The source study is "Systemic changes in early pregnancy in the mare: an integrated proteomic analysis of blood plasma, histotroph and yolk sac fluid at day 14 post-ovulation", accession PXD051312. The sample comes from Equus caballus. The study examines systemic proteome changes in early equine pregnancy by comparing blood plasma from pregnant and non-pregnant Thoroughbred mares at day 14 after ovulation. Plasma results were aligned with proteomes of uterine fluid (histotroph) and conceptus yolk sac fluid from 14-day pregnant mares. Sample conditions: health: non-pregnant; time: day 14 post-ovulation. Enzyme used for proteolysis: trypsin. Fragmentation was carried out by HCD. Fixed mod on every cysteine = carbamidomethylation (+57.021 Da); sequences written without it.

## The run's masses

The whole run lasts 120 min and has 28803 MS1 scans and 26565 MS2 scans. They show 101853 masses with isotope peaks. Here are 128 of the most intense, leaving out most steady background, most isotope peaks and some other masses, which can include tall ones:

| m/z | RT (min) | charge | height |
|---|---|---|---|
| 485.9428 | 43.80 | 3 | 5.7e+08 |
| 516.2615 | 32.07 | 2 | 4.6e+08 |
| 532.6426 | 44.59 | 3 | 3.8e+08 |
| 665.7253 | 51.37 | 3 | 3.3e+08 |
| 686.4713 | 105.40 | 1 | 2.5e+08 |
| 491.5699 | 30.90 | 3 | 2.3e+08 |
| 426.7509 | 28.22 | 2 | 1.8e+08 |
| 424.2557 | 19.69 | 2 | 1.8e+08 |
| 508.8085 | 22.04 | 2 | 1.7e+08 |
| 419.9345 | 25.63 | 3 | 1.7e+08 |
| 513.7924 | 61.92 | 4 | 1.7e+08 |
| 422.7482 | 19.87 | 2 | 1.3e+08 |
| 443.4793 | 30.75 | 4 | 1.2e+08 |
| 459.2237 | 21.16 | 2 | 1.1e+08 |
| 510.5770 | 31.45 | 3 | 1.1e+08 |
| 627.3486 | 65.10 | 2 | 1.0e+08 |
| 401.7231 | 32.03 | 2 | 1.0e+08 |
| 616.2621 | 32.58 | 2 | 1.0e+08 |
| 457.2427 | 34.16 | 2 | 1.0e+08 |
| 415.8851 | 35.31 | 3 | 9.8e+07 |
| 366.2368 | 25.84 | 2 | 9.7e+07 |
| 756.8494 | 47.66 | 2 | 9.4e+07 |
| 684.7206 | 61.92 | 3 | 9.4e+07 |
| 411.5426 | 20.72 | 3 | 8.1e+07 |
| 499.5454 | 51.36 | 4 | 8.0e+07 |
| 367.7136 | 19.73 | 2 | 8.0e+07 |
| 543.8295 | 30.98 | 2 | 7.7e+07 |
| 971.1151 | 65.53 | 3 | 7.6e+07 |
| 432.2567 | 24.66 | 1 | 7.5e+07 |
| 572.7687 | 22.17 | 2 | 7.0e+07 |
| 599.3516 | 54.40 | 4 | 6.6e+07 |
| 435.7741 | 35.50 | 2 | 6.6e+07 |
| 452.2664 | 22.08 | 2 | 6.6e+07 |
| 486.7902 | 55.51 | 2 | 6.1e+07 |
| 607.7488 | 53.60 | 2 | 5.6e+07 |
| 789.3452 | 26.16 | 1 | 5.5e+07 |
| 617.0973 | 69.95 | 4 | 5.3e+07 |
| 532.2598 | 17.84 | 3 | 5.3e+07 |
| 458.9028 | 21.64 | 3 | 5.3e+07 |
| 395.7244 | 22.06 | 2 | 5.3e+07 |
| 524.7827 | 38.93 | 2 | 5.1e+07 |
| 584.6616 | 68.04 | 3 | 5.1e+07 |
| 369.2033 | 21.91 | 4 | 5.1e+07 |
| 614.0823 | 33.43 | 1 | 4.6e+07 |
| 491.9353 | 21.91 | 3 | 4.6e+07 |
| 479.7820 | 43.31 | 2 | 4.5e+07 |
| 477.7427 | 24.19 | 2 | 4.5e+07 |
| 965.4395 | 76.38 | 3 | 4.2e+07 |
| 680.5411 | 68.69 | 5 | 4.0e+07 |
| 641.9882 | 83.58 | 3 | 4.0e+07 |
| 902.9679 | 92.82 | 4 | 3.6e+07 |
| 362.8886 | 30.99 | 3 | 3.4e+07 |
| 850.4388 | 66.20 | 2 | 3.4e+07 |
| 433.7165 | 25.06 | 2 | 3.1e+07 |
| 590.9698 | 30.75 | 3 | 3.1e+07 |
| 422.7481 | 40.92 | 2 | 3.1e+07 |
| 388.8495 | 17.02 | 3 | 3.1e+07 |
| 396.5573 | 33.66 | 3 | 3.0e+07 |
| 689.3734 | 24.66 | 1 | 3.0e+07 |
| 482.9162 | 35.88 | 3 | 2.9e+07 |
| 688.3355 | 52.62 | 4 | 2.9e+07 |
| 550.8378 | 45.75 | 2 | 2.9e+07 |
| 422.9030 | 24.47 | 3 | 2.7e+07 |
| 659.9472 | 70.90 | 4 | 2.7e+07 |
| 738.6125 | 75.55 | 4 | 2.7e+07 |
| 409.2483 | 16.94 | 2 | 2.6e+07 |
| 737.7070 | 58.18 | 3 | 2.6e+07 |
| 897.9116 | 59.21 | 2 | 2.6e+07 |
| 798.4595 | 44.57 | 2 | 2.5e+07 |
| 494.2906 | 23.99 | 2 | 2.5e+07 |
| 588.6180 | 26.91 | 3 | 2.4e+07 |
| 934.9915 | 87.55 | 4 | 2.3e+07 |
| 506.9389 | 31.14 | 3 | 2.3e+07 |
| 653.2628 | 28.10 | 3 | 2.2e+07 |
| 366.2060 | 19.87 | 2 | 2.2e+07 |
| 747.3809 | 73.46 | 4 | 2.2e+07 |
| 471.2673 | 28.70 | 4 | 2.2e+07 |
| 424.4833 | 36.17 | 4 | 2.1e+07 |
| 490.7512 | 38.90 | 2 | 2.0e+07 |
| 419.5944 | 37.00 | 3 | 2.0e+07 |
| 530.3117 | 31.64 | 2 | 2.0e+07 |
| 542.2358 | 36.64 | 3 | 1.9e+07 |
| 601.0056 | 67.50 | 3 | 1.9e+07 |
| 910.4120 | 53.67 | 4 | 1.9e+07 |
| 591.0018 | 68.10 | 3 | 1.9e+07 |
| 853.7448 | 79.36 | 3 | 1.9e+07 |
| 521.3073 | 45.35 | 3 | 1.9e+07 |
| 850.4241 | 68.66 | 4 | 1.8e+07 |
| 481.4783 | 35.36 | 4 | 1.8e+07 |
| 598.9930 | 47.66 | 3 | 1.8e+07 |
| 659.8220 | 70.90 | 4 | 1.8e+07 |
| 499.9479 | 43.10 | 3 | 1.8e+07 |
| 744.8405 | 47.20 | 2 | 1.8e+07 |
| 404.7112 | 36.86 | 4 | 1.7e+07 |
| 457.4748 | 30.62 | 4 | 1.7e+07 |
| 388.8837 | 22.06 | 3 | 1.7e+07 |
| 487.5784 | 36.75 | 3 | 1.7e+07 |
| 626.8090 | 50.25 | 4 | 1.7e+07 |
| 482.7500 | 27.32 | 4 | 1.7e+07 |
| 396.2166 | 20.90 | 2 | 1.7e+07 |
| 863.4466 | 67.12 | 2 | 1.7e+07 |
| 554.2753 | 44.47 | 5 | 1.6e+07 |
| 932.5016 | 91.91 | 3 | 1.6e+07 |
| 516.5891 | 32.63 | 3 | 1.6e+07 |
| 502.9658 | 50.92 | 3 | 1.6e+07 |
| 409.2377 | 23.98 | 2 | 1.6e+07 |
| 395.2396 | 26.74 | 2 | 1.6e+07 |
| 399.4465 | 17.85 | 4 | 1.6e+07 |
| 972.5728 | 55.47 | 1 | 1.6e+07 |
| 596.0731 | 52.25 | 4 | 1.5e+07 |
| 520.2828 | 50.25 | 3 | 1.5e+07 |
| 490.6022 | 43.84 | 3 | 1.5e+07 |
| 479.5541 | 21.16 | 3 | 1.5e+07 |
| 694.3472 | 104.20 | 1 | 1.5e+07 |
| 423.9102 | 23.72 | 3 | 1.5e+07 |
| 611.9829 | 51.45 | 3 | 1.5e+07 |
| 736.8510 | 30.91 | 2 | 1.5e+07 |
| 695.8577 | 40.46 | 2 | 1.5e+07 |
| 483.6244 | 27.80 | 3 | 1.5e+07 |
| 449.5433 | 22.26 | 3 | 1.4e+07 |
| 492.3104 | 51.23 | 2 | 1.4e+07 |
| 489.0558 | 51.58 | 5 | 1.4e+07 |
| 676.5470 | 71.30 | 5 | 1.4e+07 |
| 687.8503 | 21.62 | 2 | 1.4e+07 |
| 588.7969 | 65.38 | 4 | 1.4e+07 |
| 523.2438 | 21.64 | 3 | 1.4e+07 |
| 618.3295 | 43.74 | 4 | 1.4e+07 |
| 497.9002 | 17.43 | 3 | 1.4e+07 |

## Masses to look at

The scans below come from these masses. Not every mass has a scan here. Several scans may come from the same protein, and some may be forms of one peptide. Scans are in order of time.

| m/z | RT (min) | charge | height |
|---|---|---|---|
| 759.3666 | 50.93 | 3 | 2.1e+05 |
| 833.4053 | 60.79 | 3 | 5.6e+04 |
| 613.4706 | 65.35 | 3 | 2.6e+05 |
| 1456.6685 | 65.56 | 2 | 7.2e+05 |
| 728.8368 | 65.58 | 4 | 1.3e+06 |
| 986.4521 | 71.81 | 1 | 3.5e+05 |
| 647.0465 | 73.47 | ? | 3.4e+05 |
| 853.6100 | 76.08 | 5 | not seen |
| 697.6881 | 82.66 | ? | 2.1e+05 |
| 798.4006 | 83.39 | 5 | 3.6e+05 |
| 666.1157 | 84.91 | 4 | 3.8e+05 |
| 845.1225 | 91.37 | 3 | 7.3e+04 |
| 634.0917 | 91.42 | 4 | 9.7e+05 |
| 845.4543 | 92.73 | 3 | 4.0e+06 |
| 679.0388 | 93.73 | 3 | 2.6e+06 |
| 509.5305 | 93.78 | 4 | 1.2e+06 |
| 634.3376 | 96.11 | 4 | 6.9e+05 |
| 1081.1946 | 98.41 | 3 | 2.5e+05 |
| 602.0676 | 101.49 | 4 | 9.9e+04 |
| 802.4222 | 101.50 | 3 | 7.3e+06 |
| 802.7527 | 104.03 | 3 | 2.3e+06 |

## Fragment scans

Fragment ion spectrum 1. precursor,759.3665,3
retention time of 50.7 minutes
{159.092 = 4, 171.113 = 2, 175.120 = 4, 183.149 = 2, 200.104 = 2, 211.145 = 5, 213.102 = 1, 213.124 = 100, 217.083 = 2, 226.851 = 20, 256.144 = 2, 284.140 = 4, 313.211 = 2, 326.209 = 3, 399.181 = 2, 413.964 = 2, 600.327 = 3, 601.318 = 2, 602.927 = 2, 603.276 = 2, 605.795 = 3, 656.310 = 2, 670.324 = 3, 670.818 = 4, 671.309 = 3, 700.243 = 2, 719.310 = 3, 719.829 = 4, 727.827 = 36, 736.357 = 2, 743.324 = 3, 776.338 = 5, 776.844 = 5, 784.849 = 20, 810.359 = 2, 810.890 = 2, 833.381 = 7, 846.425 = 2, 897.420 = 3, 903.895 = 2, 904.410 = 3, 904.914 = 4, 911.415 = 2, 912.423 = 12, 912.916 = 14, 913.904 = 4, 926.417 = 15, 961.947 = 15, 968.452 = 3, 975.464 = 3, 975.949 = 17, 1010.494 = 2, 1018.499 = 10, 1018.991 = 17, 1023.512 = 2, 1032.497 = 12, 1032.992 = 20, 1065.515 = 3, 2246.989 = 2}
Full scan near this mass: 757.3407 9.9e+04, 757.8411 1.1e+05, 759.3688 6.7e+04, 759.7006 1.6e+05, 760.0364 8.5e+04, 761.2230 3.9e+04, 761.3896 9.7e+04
Suggested sequence: RRSAECPGPAQEDNPWVLPP 0.99
From: Fetuin B (FETUB, F6RRV1)
Explained peaks: Imm-W at 159.092, int LP-CO at 183.149, int AQ at 200.104, int LP at 211.145, y2 at 213.124, int PW-CO at 256.144, int PW at 284.140, b2 at 313.211, y3 at 326.209, b5 at 600.327, b11^2 at 605.795, b12^2 at 670.324, b13-NH3^2 at 719.310, b13^2 at 727.827, b6-NH3 at 743.324, b14-NH3^2 at 776.338, b14-NH3^2 iso1 at 776.844, b14^2 at 784.849, b15^2 at 833.381, b16^2 at 926.417, b17^2 at 975.949, b18^2 at 1032.497, b18^2 iso1 at 1032.992

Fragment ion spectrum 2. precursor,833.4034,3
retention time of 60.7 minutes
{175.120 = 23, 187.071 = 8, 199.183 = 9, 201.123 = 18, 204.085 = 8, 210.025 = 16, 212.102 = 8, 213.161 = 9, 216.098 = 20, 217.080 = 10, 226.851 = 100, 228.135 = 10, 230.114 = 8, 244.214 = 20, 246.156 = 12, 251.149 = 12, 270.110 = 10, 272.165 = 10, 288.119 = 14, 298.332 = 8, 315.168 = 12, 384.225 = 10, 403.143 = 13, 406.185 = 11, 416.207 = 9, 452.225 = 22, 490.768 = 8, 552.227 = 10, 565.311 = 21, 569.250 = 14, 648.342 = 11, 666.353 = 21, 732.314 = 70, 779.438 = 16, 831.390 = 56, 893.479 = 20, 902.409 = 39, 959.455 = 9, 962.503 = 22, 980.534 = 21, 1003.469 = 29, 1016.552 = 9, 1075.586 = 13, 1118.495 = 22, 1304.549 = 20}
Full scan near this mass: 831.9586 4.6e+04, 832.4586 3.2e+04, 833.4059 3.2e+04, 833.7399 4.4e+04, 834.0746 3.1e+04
Suggested sequence: SQVHLTLNSLTGEDTAVYYCAR 0.75
Explained peaks: y1 at 175.120, int GE at 187.071, int SL at 201.123, b2 at 216.098, int DT at 217.080, int QV at 228.135, y2 at 246.156, int HL at 251.149, int TGE-H2O at 270.110, int TGE at 288.119, b3 at 315.168, y3 at 406.185, b4 at 452.225, b9^2 at 490.768, y4-NH3 at 552.227, b5 at 565.311, y4 at 569.250, b6-H2O at 648.342, b6 at 666.353, y5 at 732.314, b7 at 779.438, y6 at 831.390, b8 at 893.479, y7 at 902.409, b9-H2O at 962.503, b9 at 980.534, y8 at 1003.469, b10-H2O at 1075.586, y9 at 1118.495, y11 at 1304.549

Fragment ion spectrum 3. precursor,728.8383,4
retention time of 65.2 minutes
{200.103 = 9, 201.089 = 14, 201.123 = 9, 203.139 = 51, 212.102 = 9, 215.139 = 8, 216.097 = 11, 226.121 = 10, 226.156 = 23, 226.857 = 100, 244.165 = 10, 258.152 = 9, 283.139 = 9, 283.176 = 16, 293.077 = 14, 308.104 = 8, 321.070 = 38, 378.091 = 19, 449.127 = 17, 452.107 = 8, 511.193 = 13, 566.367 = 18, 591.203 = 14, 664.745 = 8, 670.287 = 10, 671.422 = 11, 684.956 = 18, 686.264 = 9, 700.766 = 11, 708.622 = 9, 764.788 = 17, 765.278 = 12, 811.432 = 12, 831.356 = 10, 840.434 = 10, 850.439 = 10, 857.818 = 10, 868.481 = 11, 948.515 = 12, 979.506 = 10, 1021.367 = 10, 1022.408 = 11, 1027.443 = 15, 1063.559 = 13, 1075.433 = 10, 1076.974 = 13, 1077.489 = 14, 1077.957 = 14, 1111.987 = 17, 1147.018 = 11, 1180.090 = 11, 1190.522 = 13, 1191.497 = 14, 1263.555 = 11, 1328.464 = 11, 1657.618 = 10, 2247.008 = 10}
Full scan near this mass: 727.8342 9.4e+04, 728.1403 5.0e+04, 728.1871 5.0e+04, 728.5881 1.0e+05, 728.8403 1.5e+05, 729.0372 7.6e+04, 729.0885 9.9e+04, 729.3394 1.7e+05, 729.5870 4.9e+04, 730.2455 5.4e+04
Suggested sequence: CCGAEDKEACFAEEGPKLVASSQLALA as its M+1 isotope 0.90
From: a variant or close relative of Albumin (ALB, P35747)
Explained peaks: y2 at 203.139, int GPK at 283.176, a2 at 293.077, b2 at 321.070, b3 at 378.091, b4 at 449.127, b9^2 at 511.193, b10^2 at 591.203, b11^2 at 664.745, b18^3 at 684.956, b13^2 at 764.788, b15^2 at 857.818, b9 at 1021.367, b20^2 at 1111.987, b22-NH3^2 at 1190.522, b11 at 1328.464, b14 at 1657.618

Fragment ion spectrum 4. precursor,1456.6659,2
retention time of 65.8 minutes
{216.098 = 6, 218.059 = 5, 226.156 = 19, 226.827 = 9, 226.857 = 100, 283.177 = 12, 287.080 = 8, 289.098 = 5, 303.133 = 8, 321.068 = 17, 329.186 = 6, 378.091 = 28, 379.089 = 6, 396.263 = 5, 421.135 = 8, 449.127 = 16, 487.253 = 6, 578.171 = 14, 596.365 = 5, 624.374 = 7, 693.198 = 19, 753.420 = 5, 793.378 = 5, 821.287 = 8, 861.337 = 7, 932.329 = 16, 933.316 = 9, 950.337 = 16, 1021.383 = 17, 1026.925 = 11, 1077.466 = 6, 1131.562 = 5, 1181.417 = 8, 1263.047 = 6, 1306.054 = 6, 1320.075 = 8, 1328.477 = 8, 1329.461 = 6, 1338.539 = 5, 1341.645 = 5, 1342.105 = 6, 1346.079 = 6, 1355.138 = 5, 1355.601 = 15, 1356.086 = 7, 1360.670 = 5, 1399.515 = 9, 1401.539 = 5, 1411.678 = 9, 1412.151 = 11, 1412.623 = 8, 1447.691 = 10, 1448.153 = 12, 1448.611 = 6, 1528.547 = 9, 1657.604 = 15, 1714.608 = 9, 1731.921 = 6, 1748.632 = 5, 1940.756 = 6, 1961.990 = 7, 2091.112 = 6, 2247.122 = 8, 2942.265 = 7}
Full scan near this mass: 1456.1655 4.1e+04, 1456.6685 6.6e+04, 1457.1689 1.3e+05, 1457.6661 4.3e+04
Suggested sequence: CCGAEDKEACFAEEGPKLVASSQ(+0.98)LALA 0.75 / CCGAEDKEACFAEEGPKLVASSQLALA as its M+1 isotope 0.10
The 1 Da shift has two readings: isotope or deamidation.
From: a variant or close relative of Albumin (ALB, P35747)
Explained peaks (top candidate): int CG at 218.059, int PK at 226.156, int GPK at 283.177, int CGA at 289.098, b2 at 321.068, int KEA at 329.186, b3 at 378.091, int GPKL at 396.263, a4 at 421.135, b4 at 449.127, b5 at 578.171, b6 at 693.198, b7 at 821.287, b8-H2O at 932.329, b8-NH3 at 933.316, b8 at 950.337, b9 at 1021.383, b18^2 at 1026.925, b10 at 1181.417, b24^2 at 1320.075, b11 at 1328.477, b25^2 at 1355.601, b12 at 1399.515, b26^2 at 1412.151, p-NH3^2 at 1448.153, b13 at 1528.547, b14 at 1657.604, b15 at 1714.608, y17 at 1731.921

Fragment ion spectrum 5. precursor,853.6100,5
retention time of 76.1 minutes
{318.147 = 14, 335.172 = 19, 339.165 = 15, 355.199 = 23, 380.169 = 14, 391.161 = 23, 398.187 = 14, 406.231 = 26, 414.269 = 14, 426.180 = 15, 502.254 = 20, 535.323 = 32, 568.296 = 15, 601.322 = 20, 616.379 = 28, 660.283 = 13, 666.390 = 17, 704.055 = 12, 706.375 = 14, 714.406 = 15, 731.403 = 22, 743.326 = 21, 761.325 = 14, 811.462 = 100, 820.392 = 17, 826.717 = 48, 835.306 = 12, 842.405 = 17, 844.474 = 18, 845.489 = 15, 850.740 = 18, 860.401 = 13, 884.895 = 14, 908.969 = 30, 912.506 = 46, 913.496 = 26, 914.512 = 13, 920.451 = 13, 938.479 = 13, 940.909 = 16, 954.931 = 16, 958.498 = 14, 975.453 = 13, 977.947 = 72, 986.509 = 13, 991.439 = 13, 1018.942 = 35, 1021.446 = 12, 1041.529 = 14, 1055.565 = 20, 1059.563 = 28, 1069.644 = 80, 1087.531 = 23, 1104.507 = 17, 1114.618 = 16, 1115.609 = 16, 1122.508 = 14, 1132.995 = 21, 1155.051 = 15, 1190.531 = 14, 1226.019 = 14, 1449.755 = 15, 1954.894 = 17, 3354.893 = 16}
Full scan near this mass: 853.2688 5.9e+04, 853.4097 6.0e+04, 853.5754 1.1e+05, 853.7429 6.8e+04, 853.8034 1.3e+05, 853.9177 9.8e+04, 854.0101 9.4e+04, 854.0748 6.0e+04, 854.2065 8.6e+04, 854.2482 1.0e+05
Suggested sequence: IAKTYEATLEKCCAEADPPACYATVFDQFTPLVEEPK as its M+1 isotope 0.90
From: a variant or close relative of Albumin (ALB, P35747)
Explained peaks: y3-H2O at 355.199, int FDQ at 391.161, y7^2 at 406.231, b4 at 414.269, int PPAC at 426.180, y4 at 502.254, int PLVEE at 568.296, y5 at 601.322, int PPACYA at 660.283, b6 at 706.375, y6 at 714.406, y7 at 811.462, b14^2 at 820.392, y8 at 912.506, b16^2 at 920.451, b17^2 at 977.947, y9 at 1059.563, y20^2 at 1155.051, b21^2 at 1190.531, y12 at 1449.755, b17 at 1954.894

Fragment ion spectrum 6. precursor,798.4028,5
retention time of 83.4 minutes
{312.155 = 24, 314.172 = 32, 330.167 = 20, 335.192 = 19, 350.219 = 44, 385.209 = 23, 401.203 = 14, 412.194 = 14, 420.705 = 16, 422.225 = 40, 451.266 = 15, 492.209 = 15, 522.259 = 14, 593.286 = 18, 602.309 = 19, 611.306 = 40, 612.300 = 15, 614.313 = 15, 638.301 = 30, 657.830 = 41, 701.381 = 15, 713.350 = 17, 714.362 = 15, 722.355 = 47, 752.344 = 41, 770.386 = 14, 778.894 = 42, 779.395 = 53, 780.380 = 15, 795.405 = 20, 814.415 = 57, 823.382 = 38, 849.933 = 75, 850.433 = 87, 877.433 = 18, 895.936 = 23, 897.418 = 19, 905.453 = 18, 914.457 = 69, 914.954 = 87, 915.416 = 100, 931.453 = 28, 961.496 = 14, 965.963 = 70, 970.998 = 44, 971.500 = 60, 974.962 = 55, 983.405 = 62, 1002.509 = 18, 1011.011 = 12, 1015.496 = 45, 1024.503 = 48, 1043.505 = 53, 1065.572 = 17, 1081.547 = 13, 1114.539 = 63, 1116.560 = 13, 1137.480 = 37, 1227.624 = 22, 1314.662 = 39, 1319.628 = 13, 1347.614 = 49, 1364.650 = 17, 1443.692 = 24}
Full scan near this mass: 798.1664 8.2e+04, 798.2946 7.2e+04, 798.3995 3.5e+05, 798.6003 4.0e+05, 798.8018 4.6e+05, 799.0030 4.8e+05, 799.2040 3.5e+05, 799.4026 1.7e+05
Suggested sequence: IVHTCPDCPGPIKLSDASVLEAALESLAKYNSESTSK 0.99
From: Fetuin B (FETUB, F6RRV1)
Explained peaks: int LES-H2O at 312.155, int LEA at 314.172, int LES at 330.167, y3 at 335.192, b3 at 350.219, int LEAA at 385.209, int ALES at 401.203, b7^2 at 412.194, y4 at 422.225, b4 at 451.266, b8^2 at 492.209, y9^2 at 522.259, b5-H2O at 593.286, b5 at 611.306, y11^2 at 614.313, y6 at 638.301, y12^2 at 657.830, y13-H2O^2 at 713.350, y13^2 at 722.355, y7 at 752.344, y14-NH3^2 at 770.386, y14^2 at 778.894, y14^2 iso1 at 779.395, y15^2 at 814.415, b7 at 823.382, y16^2 at 849.933, y16^2 iso1 at 850.433, b16^2 at 895.936, y17-H2O^2 at 905.453, y17^2 at 914.457, y17^2 iso1 at 914.954, y8 at 915.416, b17^2 at 931.453, b18-H2O^2 at 965.963, y18^2 at 970.998, y18^2 iso1 at 971.500, b18^2 at 974.962, b8 at 983.405, b19-H2O^2 at 1015.496, b19^2 at 1024.503, y9 at 1043.505, y10 at 1114.539, b10 at 1137.480, y11 at 1227.624, y12 at 1314.662, a12 at 1319.628, b12 at 1347.614, y13 at 1443.692

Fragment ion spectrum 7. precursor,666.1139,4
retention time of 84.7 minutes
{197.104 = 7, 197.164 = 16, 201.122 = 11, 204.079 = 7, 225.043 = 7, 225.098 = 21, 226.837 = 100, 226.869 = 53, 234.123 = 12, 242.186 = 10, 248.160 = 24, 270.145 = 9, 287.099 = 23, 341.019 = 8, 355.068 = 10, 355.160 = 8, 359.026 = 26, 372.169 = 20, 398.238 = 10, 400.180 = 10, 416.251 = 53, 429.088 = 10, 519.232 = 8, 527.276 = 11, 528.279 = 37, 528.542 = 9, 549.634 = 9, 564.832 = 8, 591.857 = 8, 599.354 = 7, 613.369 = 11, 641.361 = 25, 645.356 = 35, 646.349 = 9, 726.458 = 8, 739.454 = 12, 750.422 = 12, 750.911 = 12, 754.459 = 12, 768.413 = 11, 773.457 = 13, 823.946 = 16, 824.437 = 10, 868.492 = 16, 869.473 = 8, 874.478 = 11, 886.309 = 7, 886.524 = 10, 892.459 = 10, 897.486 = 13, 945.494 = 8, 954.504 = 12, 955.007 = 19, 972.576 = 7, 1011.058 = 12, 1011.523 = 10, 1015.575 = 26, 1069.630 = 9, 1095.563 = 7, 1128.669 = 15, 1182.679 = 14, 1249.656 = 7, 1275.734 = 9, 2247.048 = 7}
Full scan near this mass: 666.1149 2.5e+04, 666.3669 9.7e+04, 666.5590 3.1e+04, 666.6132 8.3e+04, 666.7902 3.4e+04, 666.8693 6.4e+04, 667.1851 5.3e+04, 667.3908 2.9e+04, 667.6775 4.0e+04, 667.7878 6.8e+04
Suggested sequence: KIGNDLLNFFSHFIELKTQPATK 0.99
From: Apolipoprotein A-II (APOA2, A0A9L0R4P3)
Explained peaks: int SH-CO at 197.104, int SH at 225.098, b2 at 242.186, y2 at 248.160, int PAT at 270.145, int GND at 287.099, int FSH at 372.169, y4-H2O at 398.238, y4 at 416.251, y5-NH3 at 527.276, b5 at 528.279, b14^3 at 549.634, y10^2 at 564.832, a6 at 613.369, b6 at 641.361, y6 at 645.356, a7 at 726.458, y13^2 at 750.422, b7 at 754.459, y7 at 773.457, b14^2 at 823.946, b8 at 868.492, y8 at 886.524, y15^2 at 897.486, y16-H2O^2 at 945.494, y16^2 at 954.504, y16^2 iso1 at 955.007, y17^2 at 1011.058, b9 at 1015.575, y10 at 1128.669, b11 at 1249.656, y11 at 1275.734

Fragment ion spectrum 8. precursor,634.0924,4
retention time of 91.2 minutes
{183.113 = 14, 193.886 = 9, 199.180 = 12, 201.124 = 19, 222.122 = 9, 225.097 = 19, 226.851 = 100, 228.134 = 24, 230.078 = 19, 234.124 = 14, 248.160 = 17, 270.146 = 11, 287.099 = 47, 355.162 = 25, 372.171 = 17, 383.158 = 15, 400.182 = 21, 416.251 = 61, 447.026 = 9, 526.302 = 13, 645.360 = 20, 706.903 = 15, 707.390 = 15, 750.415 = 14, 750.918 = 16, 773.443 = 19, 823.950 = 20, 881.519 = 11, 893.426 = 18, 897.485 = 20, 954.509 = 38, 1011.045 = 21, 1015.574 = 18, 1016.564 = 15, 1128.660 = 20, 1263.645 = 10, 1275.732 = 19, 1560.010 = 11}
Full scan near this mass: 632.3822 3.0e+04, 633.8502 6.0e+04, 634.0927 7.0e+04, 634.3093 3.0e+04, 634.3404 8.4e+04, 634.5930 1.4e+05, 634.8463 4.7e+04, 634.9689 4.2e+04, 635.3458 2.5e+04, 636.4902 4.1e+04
Compared with scan 7, the neutral mass is about 128.09 Da lighter. Recurring here: that scan's y6, y7, y10, y11, y13^2, y15^2, y16^2 and y17^2. Moved by the same mass: that scan's b5 to 400.182 (b4 here).
Suggested sequence: IGNDLLNFFSHFIELKTQPATK 0.99
From: Apolipoprotein A-II (APOA2, A0A9L0R4P3)
Explained peaks: int SH at 225.097, int LN at 228.134, int ND at 230.078, y2 at 248.160, int PAT at 270.146, int GND at 287.099, b4-NH3 at 383.158, b4 at 400.182, y4 at 416.251, y5-H2O at 526.302, y6 at 645.360, y12^2 at 706.903, y13^2 at 750.415, y13^2 iso1 at 750.918, y7 at 773.443, y14^2 at 823.950, y15^2 at 897.485, y16^2 at 954.509, y17^2 at 1011.045, y9 at 1015.574, y10 at 1128.660, y11 at 1275.732

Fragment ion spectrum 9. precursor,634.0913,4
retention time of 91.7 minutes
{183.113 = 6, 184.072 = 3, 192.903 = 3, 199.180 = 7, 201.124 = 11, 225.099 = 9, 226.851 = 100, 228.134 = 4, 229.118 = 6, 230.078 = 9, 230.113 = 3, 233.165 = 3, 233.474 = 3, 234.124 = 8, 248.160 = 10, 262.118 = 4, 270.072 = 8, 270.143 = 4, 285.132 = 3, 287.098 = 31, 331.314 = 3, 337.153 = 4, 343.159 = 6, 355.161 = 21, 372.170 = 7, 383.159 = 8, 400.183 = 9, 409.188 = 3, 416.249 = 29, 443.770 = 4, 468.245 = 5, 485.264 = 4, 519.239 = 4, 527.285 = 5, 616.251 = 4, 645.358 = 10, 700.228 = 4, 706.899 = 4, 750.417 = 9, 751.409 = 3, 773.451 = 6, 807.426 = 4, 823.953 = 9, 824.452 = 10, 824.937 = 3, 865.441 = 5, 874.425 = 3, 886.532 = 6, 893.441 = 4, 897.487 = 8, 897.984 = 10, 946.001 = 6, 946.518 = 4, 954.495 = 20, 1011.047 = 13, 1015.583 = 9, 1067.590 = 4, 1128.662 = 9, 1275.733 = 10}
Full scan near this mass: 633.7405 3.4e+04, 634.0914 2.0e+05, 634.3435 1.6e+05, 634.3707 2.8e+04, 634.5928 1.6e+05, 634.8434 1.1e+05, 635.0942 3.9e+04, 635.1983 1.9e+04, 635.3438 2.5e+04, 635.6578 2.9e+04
The same precursor as scan 8. The peaks in common include scan 8's y10, y11, y12^2, y13^2, y14^2, y15^2, y16^2 and y17^2.
Suggested sequence: IGNDLLNFFSHFIELKTQPATK 0.99
From: Apolipoprotein A-II (APOA2, A0A9L0R4P3)
Explained peaks: y2 at 248.160, int PAT at 270.143, int GND at 287.098, int NDL at 343.159, int FSH at 372.170, b4-NH3 at 383.159, b4 at 400.183, int NFF at 409.188, y4 at 416.249, y8^2 at 443.770, int FFSH at 519.239, y5-NH3 at 527.285, y6 at 645.358, y12^2 at 706.899, y13^2 at 750.417, y7 at 773.451, y21^3 at 807.426, y14^2 at 823.953, y14^2 iso1 at 824.452, y8 at 886.532, y15^2 at 897.487, y15^2 iso1 at 897.984, y16-NH3^2 at 946.001, y16^2 at 954.495, y17^2 at 1011.047, y9 at 1015.583, y18^2 at 1067.590, y10 at 1128.662, y11 at 1275.733

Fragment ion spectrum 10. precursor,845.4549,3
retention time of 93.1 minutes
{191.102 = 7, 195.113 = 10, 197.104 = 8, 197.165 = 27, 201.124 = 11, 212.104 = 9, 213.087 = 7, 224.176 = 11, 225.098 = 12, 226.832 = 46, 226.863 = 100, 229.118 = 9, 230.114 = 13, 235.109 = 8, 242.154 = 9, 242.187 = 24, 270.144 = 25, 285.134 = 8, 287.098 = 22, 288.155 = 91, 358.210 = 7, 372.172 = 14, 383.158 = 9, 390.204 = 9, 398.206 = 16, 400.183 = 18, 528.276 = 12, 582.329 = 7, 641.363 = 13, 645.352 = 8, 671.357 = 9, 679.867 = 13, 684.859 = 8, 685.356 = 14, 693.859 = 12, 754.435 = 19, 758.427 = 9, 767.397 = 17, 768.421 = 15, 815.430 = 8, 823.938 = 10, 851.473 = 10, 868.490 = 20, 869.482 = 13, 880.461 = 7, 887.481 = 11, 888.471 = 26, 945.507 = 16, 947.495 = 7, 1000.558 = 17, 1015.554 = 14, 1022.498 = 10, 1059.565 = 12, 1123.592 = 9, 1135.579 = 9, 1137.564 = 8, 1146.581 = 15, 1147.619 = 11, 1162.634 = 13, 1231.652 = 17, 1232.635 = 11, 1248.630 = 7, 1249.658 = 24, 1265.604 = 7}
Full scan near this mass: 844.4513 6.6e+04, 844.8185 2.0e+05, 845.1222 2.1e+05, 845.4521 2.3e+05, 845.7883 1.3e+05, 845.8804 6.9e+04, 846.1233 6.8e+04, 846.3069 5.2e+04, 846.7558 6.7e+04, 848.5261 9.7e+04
Suggested sequence: KIGNDLLNFFSHFIELKTQPAT as its M+1 isotope 0.99
From: Apolipoprotein A-II (APOA2, A0A9L0R4P3)
Explained peaks: y2 at 191.102, int SH-CO at 197.104, int DL-CO at 201.124, int TQ-H2O at 212.104, b2-H2O at 224.176, int SH at 225.098, int DL at 229.118, int TQ at 230.114, int FS at 235.109, b2 at 242.187, y3-H2O at 270.144, int HF at 285.134, int GND at 287.098, y3 at 288.155, int KTQ at 358.210, int FIE at 390.204, y4-H2O at 398.206, int IGND at 400.183, b5 at 528.276, b6 at 641.363, y6 at 645.352, b12-H2O^2 at 684.859, b12-NH3^2 at 685.356, b12^2 at 693.859, b7 at 754.435, y7 at 758.427, b13^2 at 767.397, b14-NH3^2 at 815.430, b14^2 at 823.938, b8-NH3 at 851.473, b8 at 868.490, y8-H2O at 869.482, y8 at 887.481, b15^2 at 888.471, y9 at 1000.558, b9 at 1015.554, b18^2 at 1059.565, b19^2 at 1123.592, y20-H2O^2 at 1137.564, y20^2 at 1146.581, y10 at 1147.619, b10 at 1162.634, b11-H2O at 1231.652, b11-NH3 at 1232.635, b11 at 1249.658

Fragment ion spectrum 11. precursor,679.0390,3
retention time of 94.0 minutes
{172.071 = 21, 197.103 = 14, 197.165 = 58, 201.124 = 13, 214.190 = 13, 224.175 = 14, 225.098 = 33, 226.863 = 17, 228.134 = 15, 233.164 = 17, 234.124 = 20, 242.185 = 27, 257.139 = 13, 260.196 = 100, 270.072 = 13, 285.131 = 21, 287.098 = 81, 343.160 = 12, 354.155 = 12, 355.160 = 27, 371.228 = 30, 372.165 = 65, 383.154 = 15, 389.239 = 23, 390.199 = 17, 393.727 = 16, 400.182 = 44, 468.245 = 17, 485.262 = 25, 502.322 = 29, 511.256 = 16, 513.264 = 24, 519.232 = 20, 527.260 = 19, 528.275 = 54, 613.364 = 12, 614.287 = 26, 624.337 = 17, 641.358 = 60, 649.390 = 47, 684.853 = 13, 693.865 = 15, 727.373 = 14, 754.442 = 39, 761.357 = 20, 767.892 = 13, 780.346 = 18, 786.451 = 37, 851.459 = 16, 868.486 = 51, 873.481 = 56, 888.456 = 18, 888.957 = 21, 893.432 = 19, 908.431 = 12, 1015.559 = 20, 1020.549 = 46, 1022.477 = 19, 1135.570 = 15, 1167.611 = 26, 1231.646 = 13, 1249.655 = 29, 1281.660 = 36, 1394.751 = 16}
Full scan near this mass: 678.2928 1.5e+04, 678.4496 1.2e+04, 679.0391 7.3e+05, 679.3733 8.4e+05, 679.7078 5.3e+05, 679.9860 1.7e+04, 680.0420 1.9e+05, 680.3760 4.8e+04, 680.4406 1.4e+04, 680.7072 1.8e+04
Relative to scan 7, the neutral mass is about 626.33 Da lighter. The peaks in common include scan 7's b2, b5, b6, b7, b8, b9 and b11. Shifted by that mass: that scan's y8 to 260.196 (y2 here), y11 to 649.390 (y5 here).
Suggested sequence: KIGNDLLNFFSHFIELK 0.99
From: Apolipoprotein A-II (APOA2, A0A9L0R4P3)
Explained peaks: int GN at 172.071, int SH-CO at 197.103, a2 at 214.190, b2-H2O at 224.175, int SH at 225.098, int LN at 228.134, b2 at 242.185, y2 at 260.196, int GND at 287.098, int NDL at 343.160, int FSH-H2O at 354.155, y3-H2O at 371.228, int FSH at 372.165, y3 at 389.239, int FIE at 390.199, y6^2 at 393.727, int IGND at 400.182, y4 at 502.322, int FFSH at 519.232, int HFIE at 527.260, b5 at 528.275, a6 at 613.364, b6-NH3 at 624.337, b6 at 641.358, y5 at 649.390, b12-H2O^2 at 684.853, b12^2 at 693.865, b7 at 754.442, y6 at 786.451, b8-NH3 at 851.459, b8 at 868.486, y7 at 873.481, b15^2 at 888.456, y15-NH3^2 at 888.957, b9 at 1015.559, y8 at 1020.549, y9 at 1167.611, b11-H2O at 1231.646, b11 at 1249.655, y10 at 1281.660, y11 at 1394.751

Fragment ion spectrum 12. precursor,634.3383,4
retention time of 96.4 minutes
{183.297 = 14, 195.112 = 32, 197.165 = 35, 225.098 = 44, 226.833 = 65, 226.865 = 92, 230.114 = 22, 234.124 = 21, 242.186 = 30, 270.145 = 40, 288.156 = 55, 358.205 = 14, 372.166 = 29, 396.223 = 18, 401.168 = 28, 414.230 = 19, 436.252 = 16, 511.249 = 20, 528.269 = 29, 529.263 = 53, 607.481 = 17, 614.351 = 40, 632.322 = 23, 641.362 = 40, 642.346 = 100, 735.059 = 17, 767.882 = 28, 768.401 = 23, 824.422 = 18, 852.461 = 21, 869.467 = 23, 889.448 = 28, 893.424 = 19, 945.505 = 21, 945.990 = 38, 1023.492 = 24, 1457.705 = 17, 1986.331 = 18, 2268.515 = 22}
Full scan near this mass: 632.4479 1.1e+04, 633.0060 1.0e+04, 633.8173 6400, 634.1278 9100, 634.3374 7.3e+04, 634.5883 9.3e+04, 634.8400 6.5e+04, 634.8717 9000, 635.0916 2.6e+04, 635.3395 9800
Suggested sequence: KIGN(+0.98)DLLNFFSHFIELKTQPAT 0.75 / KIGNDLLN(+0.98)FFSHFIELKTQPAT 0.10
The fragments leave the site open.
From: Apolipoprotein A-II (APOA2, A0A9L0R4P3)
Explained peaks (top candidate): b2 at 242.186, y3-H2O at 270.145, y3 at 288.156, int KTQ at 358.205, int FSH at 372.166, b4-H2O at 396.223, int IGN(+0.98)D at 401.168, b4 at 414.230, b5-H2O at 511.249, b5 at 529.263, a6 at 614.351, b6 at 642.346, b13^2 at 767.882, b14^2 at 824.422, b8-NH3 at 852.461, b8 at 869.467, b16^2 at 945.505

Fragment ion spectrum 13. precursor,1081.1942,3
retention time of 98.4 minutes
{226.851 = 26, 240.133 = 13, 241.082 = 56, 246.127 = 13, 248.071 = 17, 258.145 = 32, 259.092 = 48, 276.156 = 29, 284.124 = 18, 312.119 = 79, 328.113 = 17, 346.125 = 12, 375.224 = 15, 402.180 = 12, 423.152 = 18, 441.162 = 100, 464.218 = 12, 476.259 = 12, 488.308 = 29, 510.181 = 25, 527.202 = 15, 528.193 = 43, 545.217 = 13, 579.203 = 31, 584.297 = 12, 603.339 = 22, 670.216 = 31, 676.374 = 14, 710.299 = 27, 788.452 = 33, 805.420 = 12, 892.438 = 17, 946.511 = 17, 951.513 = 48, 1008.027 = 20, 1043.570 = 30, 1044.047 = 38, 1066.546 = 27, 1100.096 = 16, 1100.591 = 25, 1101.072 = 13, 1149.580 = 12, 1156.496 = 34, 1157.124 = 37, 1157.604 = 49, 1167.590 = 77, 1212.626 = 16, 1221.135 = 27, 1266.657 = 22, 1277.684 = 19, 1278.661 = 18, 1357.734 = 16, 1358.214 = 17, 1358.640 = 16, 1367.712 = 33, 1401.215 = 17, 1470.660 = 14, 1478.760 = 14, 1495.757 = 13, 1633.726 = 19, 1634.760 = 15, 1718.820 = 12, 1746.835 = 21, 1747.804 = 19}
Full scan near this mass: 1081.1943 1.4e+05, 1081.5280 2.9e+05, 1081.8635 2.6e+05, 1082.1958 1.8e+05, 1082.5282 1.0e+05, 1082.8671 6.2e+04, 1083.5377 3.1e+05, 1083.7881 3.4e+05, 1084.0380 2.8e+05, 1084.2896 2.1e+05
Suggested sequence: (-17.03)-QAEESCLQNLASRYLQTVTDYGKDLVEK 0.98
From: Apolipoprotein A-II (APOA2, A0A9L0R4P3)
Explained peaks: int EE-H2O at 241.082, int SC at 248.071, y2-H2O at 258.145, int EE at 259.092, y2 at 276.156, a3 at 284.124, b3 at 312.119, int EES-H2O at 328.113, int EES at 346.125, y3 at 375.224, int CLQ at 402.180, b4-H2O at 423.152, b4 at 441.162, int DYGK at 464.218, y8^2 at 476.259, y4 at 488.308, b5-H2O at 510.181, b5 at 528.193, y10^2 at 584.297, y5 at 603.339, b6-H2O at 670.216, y7 at 788.452, y8 at 951.513, y17^2 at 1008.027, y9 at 1066.546, y19^2 at 1100.096, y19^2 iso1 at 1100.591, y10-H2O at 1149.580, b10 at 1156.496, y20^2 at 1157.124, y10 at 1167.590, y21-NH3^2 at 1212.626, y21^2 at 1221.135, y11 at 1266.657, y22^2 at 1277.684, y12 at 1367.712, y24^2 at 1401.215, b13 at 1470.660, y13 at 1495.757, b14 at 1633.726, a15 at 1718.820, b15 at 1746.835

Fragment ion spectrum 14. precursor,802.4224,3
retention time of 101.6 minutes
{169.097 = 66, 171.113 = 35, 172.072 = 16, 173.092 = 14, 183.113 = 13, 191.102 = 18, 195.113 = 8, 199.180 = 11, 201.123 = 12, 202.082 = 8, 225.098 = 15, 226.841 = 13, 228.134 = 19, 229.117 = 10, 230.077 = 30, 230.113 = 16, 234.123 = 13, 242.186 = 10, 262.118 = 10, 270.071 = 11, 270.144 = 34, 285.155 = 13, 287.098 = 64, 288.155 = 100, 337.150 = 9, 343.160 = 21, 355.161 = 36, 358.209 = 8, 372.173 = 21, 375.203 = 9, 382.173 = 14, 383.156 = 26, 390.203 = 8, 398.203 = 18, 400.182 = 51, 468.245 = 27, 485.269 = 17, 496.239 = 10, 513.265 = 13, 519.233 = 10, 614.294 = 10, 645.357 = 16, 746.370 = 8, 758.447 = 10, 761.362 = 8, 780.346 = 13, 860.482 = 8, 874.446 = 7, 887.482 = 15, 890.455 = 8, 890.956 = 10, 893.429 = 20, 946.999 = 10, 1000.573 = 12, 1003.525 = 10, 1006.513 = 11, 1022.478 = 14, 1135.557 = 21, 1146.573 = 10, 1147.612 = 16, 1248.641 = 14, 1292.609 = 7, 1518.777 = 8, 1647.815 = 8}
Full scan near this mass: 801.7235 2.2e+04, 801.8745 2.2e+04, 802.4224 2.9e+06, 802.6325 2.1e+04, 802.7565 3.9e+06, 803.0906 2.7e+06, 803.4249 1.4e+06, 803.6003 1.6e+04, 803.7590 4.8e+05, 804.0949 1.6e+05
Compared with scan 9, the neutral mass is about 128.09 Da lighter. Recurring here: that scan's b4. Shifted by that mass: scan 9's y4 to 288.155 (y3 here), y7 to 645.357 (y6 here), y8 to 758.447 (y7 here), y9 to 887.482 (y8 here), y10 to 1000.573 (y9 here).
Suggested sequence: IGNDLLNFFSHFIELKTQPAT 0.99
From: Apolipoprotein A-II (APOA2, A0A9L0R4P3)
Explained peaks: int PA at 169.097, b2 at 171.113, int GN at 172.072, y2-H2O at 173.092, y2 at 191.102, int DL-CO at 201.123, int ND-CO at 202.082, int SH at 225.098, int LN at 228.134, int DL at 229.117, int ND at 230.077, int TQ at 230.113, int NF-CO at 234.123, int LK at 242.186, int NF at 262.118, y3-H2O at 270.144, b3 at 285.155, int GND at 287.098, y3 at 288.155, int NDL at 343.160, int KTQ at 358.209, int LNF at 375.203, b4-H2O at 382.173, b4-NH3 at 383.156, int FIE at 390.203, y4-H2O at 398.203, b4 at 400.182, a5 at 485.269, b5-NH3 at 496.239, b5 at 513.265, int FFSH at 519.233, y6 at 645.357, y7 at 758.447, y8 at 887.482, y15^2 at 890.455, y15^2 iso1 at 890.956, y16^2 at 946.999, y9 at 1000.573, b13 at 1518.777, b14 at 1647.815

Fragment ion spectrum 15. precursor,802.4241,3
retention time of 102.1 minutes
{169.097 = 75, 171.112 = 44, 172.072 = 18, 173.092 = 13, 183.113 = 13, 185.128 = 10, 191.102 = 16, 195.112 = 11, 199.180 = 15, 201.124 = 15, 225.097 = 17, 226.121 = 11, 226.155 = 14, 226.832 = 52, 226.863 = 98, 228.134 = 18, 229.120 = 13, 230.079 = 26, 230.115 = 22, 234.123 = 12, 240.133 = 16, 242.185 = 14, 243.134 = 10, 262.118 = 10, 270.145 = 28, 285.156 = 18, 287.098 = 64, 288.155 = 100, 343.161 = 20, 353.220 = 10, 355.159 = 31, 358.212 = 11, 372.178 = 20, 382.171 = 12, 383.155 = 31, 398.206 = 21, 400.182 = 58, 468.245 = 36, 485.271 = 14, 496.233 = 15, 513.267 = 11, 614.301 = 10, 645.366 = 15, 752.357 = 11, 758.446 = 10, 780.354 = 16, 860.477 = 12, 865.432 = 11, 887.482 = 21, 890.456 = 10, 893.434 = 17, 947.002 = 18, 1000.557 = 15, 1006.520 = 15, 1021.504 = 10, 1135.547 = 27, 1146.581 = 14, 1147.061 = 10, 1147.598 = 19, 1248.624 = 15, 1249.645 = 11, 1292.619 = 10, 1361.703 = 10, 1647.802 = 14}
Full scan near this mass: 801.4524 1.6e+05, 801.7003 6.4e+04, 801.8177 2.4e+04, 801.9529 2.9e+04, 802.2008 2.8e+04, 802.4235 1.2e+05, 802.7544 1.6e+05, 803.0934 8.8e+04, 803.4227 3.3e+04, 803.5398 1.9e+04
Same precursor as scan 14. Shared peaks include scan 14's b14, y2, y3, y7, y8, y9, y15^2 and y16^2.
Suggested sequence: IGNDLLNFFSHFIELKTQPAT 0.99
From: Apolipoprotein A-II (APOA2, A0A9L0R4P3)
Explained peaks: b2 at 171.112, y2-H2O at 173.092, y2 at 191.102, y3-H2O at 270.145, b3 at 285.156, int GND at 287.098, y3 at 288.155, int NDL at 343.161, b4-H2O at 382.171, b4-NH3 at 383.155, y4-H2O at 398.206, b4 at 400.182, a5 at 485.271, b5-NH3 at 496.233, b5 at 513.267, y7 at 758.446, y8 at 887.482, y15^2 at 890.456, y16^2 at 947.002, y9 at 1000.557, y20^2 at 1146.581, b14 at 1647.802

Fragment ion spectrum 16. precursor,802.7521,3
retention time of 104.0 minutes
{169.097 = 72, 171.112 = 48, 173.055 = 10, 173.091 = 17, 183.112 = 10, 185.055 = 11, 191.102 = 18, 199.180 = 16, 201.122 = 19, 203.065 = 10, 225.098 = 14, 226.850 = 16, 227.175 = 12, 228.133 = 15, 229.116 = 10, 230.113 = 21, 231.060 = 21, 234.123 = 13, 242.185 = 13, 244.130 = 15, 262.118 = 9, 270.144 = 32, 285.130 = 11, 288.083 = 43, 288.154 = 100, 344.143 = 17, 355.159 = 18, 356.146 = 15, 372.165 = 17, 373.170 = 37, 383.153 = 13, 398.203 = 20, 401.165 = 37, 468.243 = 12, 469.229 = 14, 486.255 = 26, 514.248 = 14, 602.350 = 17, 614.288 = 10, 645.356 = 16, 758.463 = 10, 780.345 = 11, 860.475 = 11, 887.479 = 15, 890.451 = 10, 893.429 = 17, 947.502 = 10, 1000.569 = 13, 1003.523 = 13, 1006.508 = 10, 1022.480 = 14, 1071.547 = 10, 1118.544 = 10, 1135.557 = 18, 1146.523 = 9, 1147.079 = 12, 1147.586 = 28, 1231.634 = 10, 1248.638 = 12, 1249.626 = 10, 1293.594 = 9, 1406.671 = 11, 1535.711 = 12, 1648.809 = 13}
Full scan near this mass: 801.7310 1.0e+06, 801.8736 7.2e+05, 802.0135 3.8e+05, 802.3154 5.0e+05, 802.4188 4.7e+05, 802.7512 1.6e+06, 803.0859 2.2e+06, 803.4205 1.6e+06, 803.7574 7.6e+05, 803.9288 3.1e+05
Against scan 15, this peptide measures about 0.98 Da heavier. Recurring here: that scan's b2, y2, y3, y8, y9 and y15^2. Shifted by that mass, divided by the ion's charge: scan 15's b4 to 401.165, b5 to 514.248, b14 to 1648.809, y20^2 to 1147.079.
Suggested sequence: IGN(+0.98)DLLNFFSHFIELKTQPAT 0.98
From: Apolipoprotein A-II (APOA2, A0A9L0R4P3)
Explained peaks: b2 at 171.112, y2-H2O at 173.091, y2 at 191.102, y3-H2O at 270.144, int GN(+0.98)D at 288.083, y3 at 288.154, int N(+0.98)DL at 344.143, int FSH at 372.165, a4 at 373.170, b4-H2O at 383.153, y4-H2O at 398.203, b4 at 401.165, a5 at 486.255, b5 at 514.248, y6 at 645.356, y8 at 887.479, y15^2 at 890.451, y9 at 1000.569, y17^2 at 1003.523, y20^2 at 1147.079, y20^2 iso1 at 1147.586, b12 at 1406.671, b14 at 1648.809

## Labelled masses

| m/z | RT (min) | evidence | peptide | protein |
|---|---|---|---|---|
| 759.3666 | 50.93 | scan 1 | RRSAECPGPAQEDNPWVLPP | FETUB |
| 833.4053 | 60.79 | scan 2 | SQVHLTLNSLTGEDTAVYYCAR (uncertain) | - |
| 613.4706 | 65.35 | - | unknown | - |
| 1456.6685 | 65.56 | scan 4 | CCGAEDKEACFAEEGPKLVASSQ(+0.98)LALA (uncertain) | a variant or close relative of ALB |
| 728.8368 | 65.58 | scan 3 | CCGAEDKEACFAEEGPKLVASSQLALA as its M+1 isotope | a variant or close relative of ALB |
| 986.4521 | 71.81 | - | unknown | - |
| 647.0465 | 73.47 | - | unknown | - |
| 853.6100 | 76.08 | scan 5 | IAKTYEATLEKCCAEADPPACYATVFDQFTPLVEEPK as its M+1 isotope | a variant or close relative of ALB |
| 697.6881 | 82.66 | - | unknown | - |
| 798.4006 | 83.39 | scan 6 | IVHTCPDCPGPIKLSDASVLEAALESLAKYNSESTSK | FETUB |
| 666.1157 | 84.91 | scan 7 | KIGNDLLNFFSHFIELKTQPATK | APOA2 |
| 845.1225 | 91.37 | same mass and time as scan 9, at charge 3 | IGNDLLNFFSHFIELKTQPATK | APOA2 |
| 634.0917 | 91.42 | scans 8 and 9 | IGNDLLNFFSHFIELKTQPATK | APOA2 |
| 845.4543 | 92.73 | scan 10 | KIGNDLLNFFSHFIELKTQPAT as its M+1 isotope | APOA2 |
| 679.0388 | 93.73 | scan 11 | KIGNDLLNFFSHFIELK | APOA2 |
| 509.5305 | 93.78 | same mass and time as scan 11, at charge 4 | KIGNDLLNFFSHFIELK | APOA2 |
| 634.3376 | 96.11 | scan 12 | KIGN(+0.98)DLLNFFSHFIELKTQPAT (site uncertain) | APOA2 |
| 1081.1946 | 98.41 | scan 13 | (-17.03)-QAEESCLQNLASRYLQTVTDYGKDLVEK | APOA2 |
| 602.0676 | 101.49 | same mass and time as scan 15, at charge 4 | IGNDLLNFFSHFIELKTQPAT | APOA2 |
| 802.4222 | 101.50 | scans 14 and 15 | IGNDLLNFFSHFIELKTQPAT | APOA2 |
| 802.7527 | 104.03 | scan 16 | IGN(+0.98)DLLNFFSHFIELKTQPAT | APOA2 |

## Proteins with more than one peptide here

- Scans 1 and 6: 2 peptides of Fetuin B (FETUB, F6RRV1). These scans cover residues 151-187 and 352-371 of its 371 residues.
- Scans 3, 4 and 5: 2 peptides of Albumin (ALB, P35747) or of its close relatives.
- Scans 7, 8, 9, 10, 11, 12, 13, 14, 15 and 16: 6 peptides of Apolipoprotein A-II (APOA2, A0A9L0R4P3). These scans cover residues 8-35 and 62-84 of its 84 residues.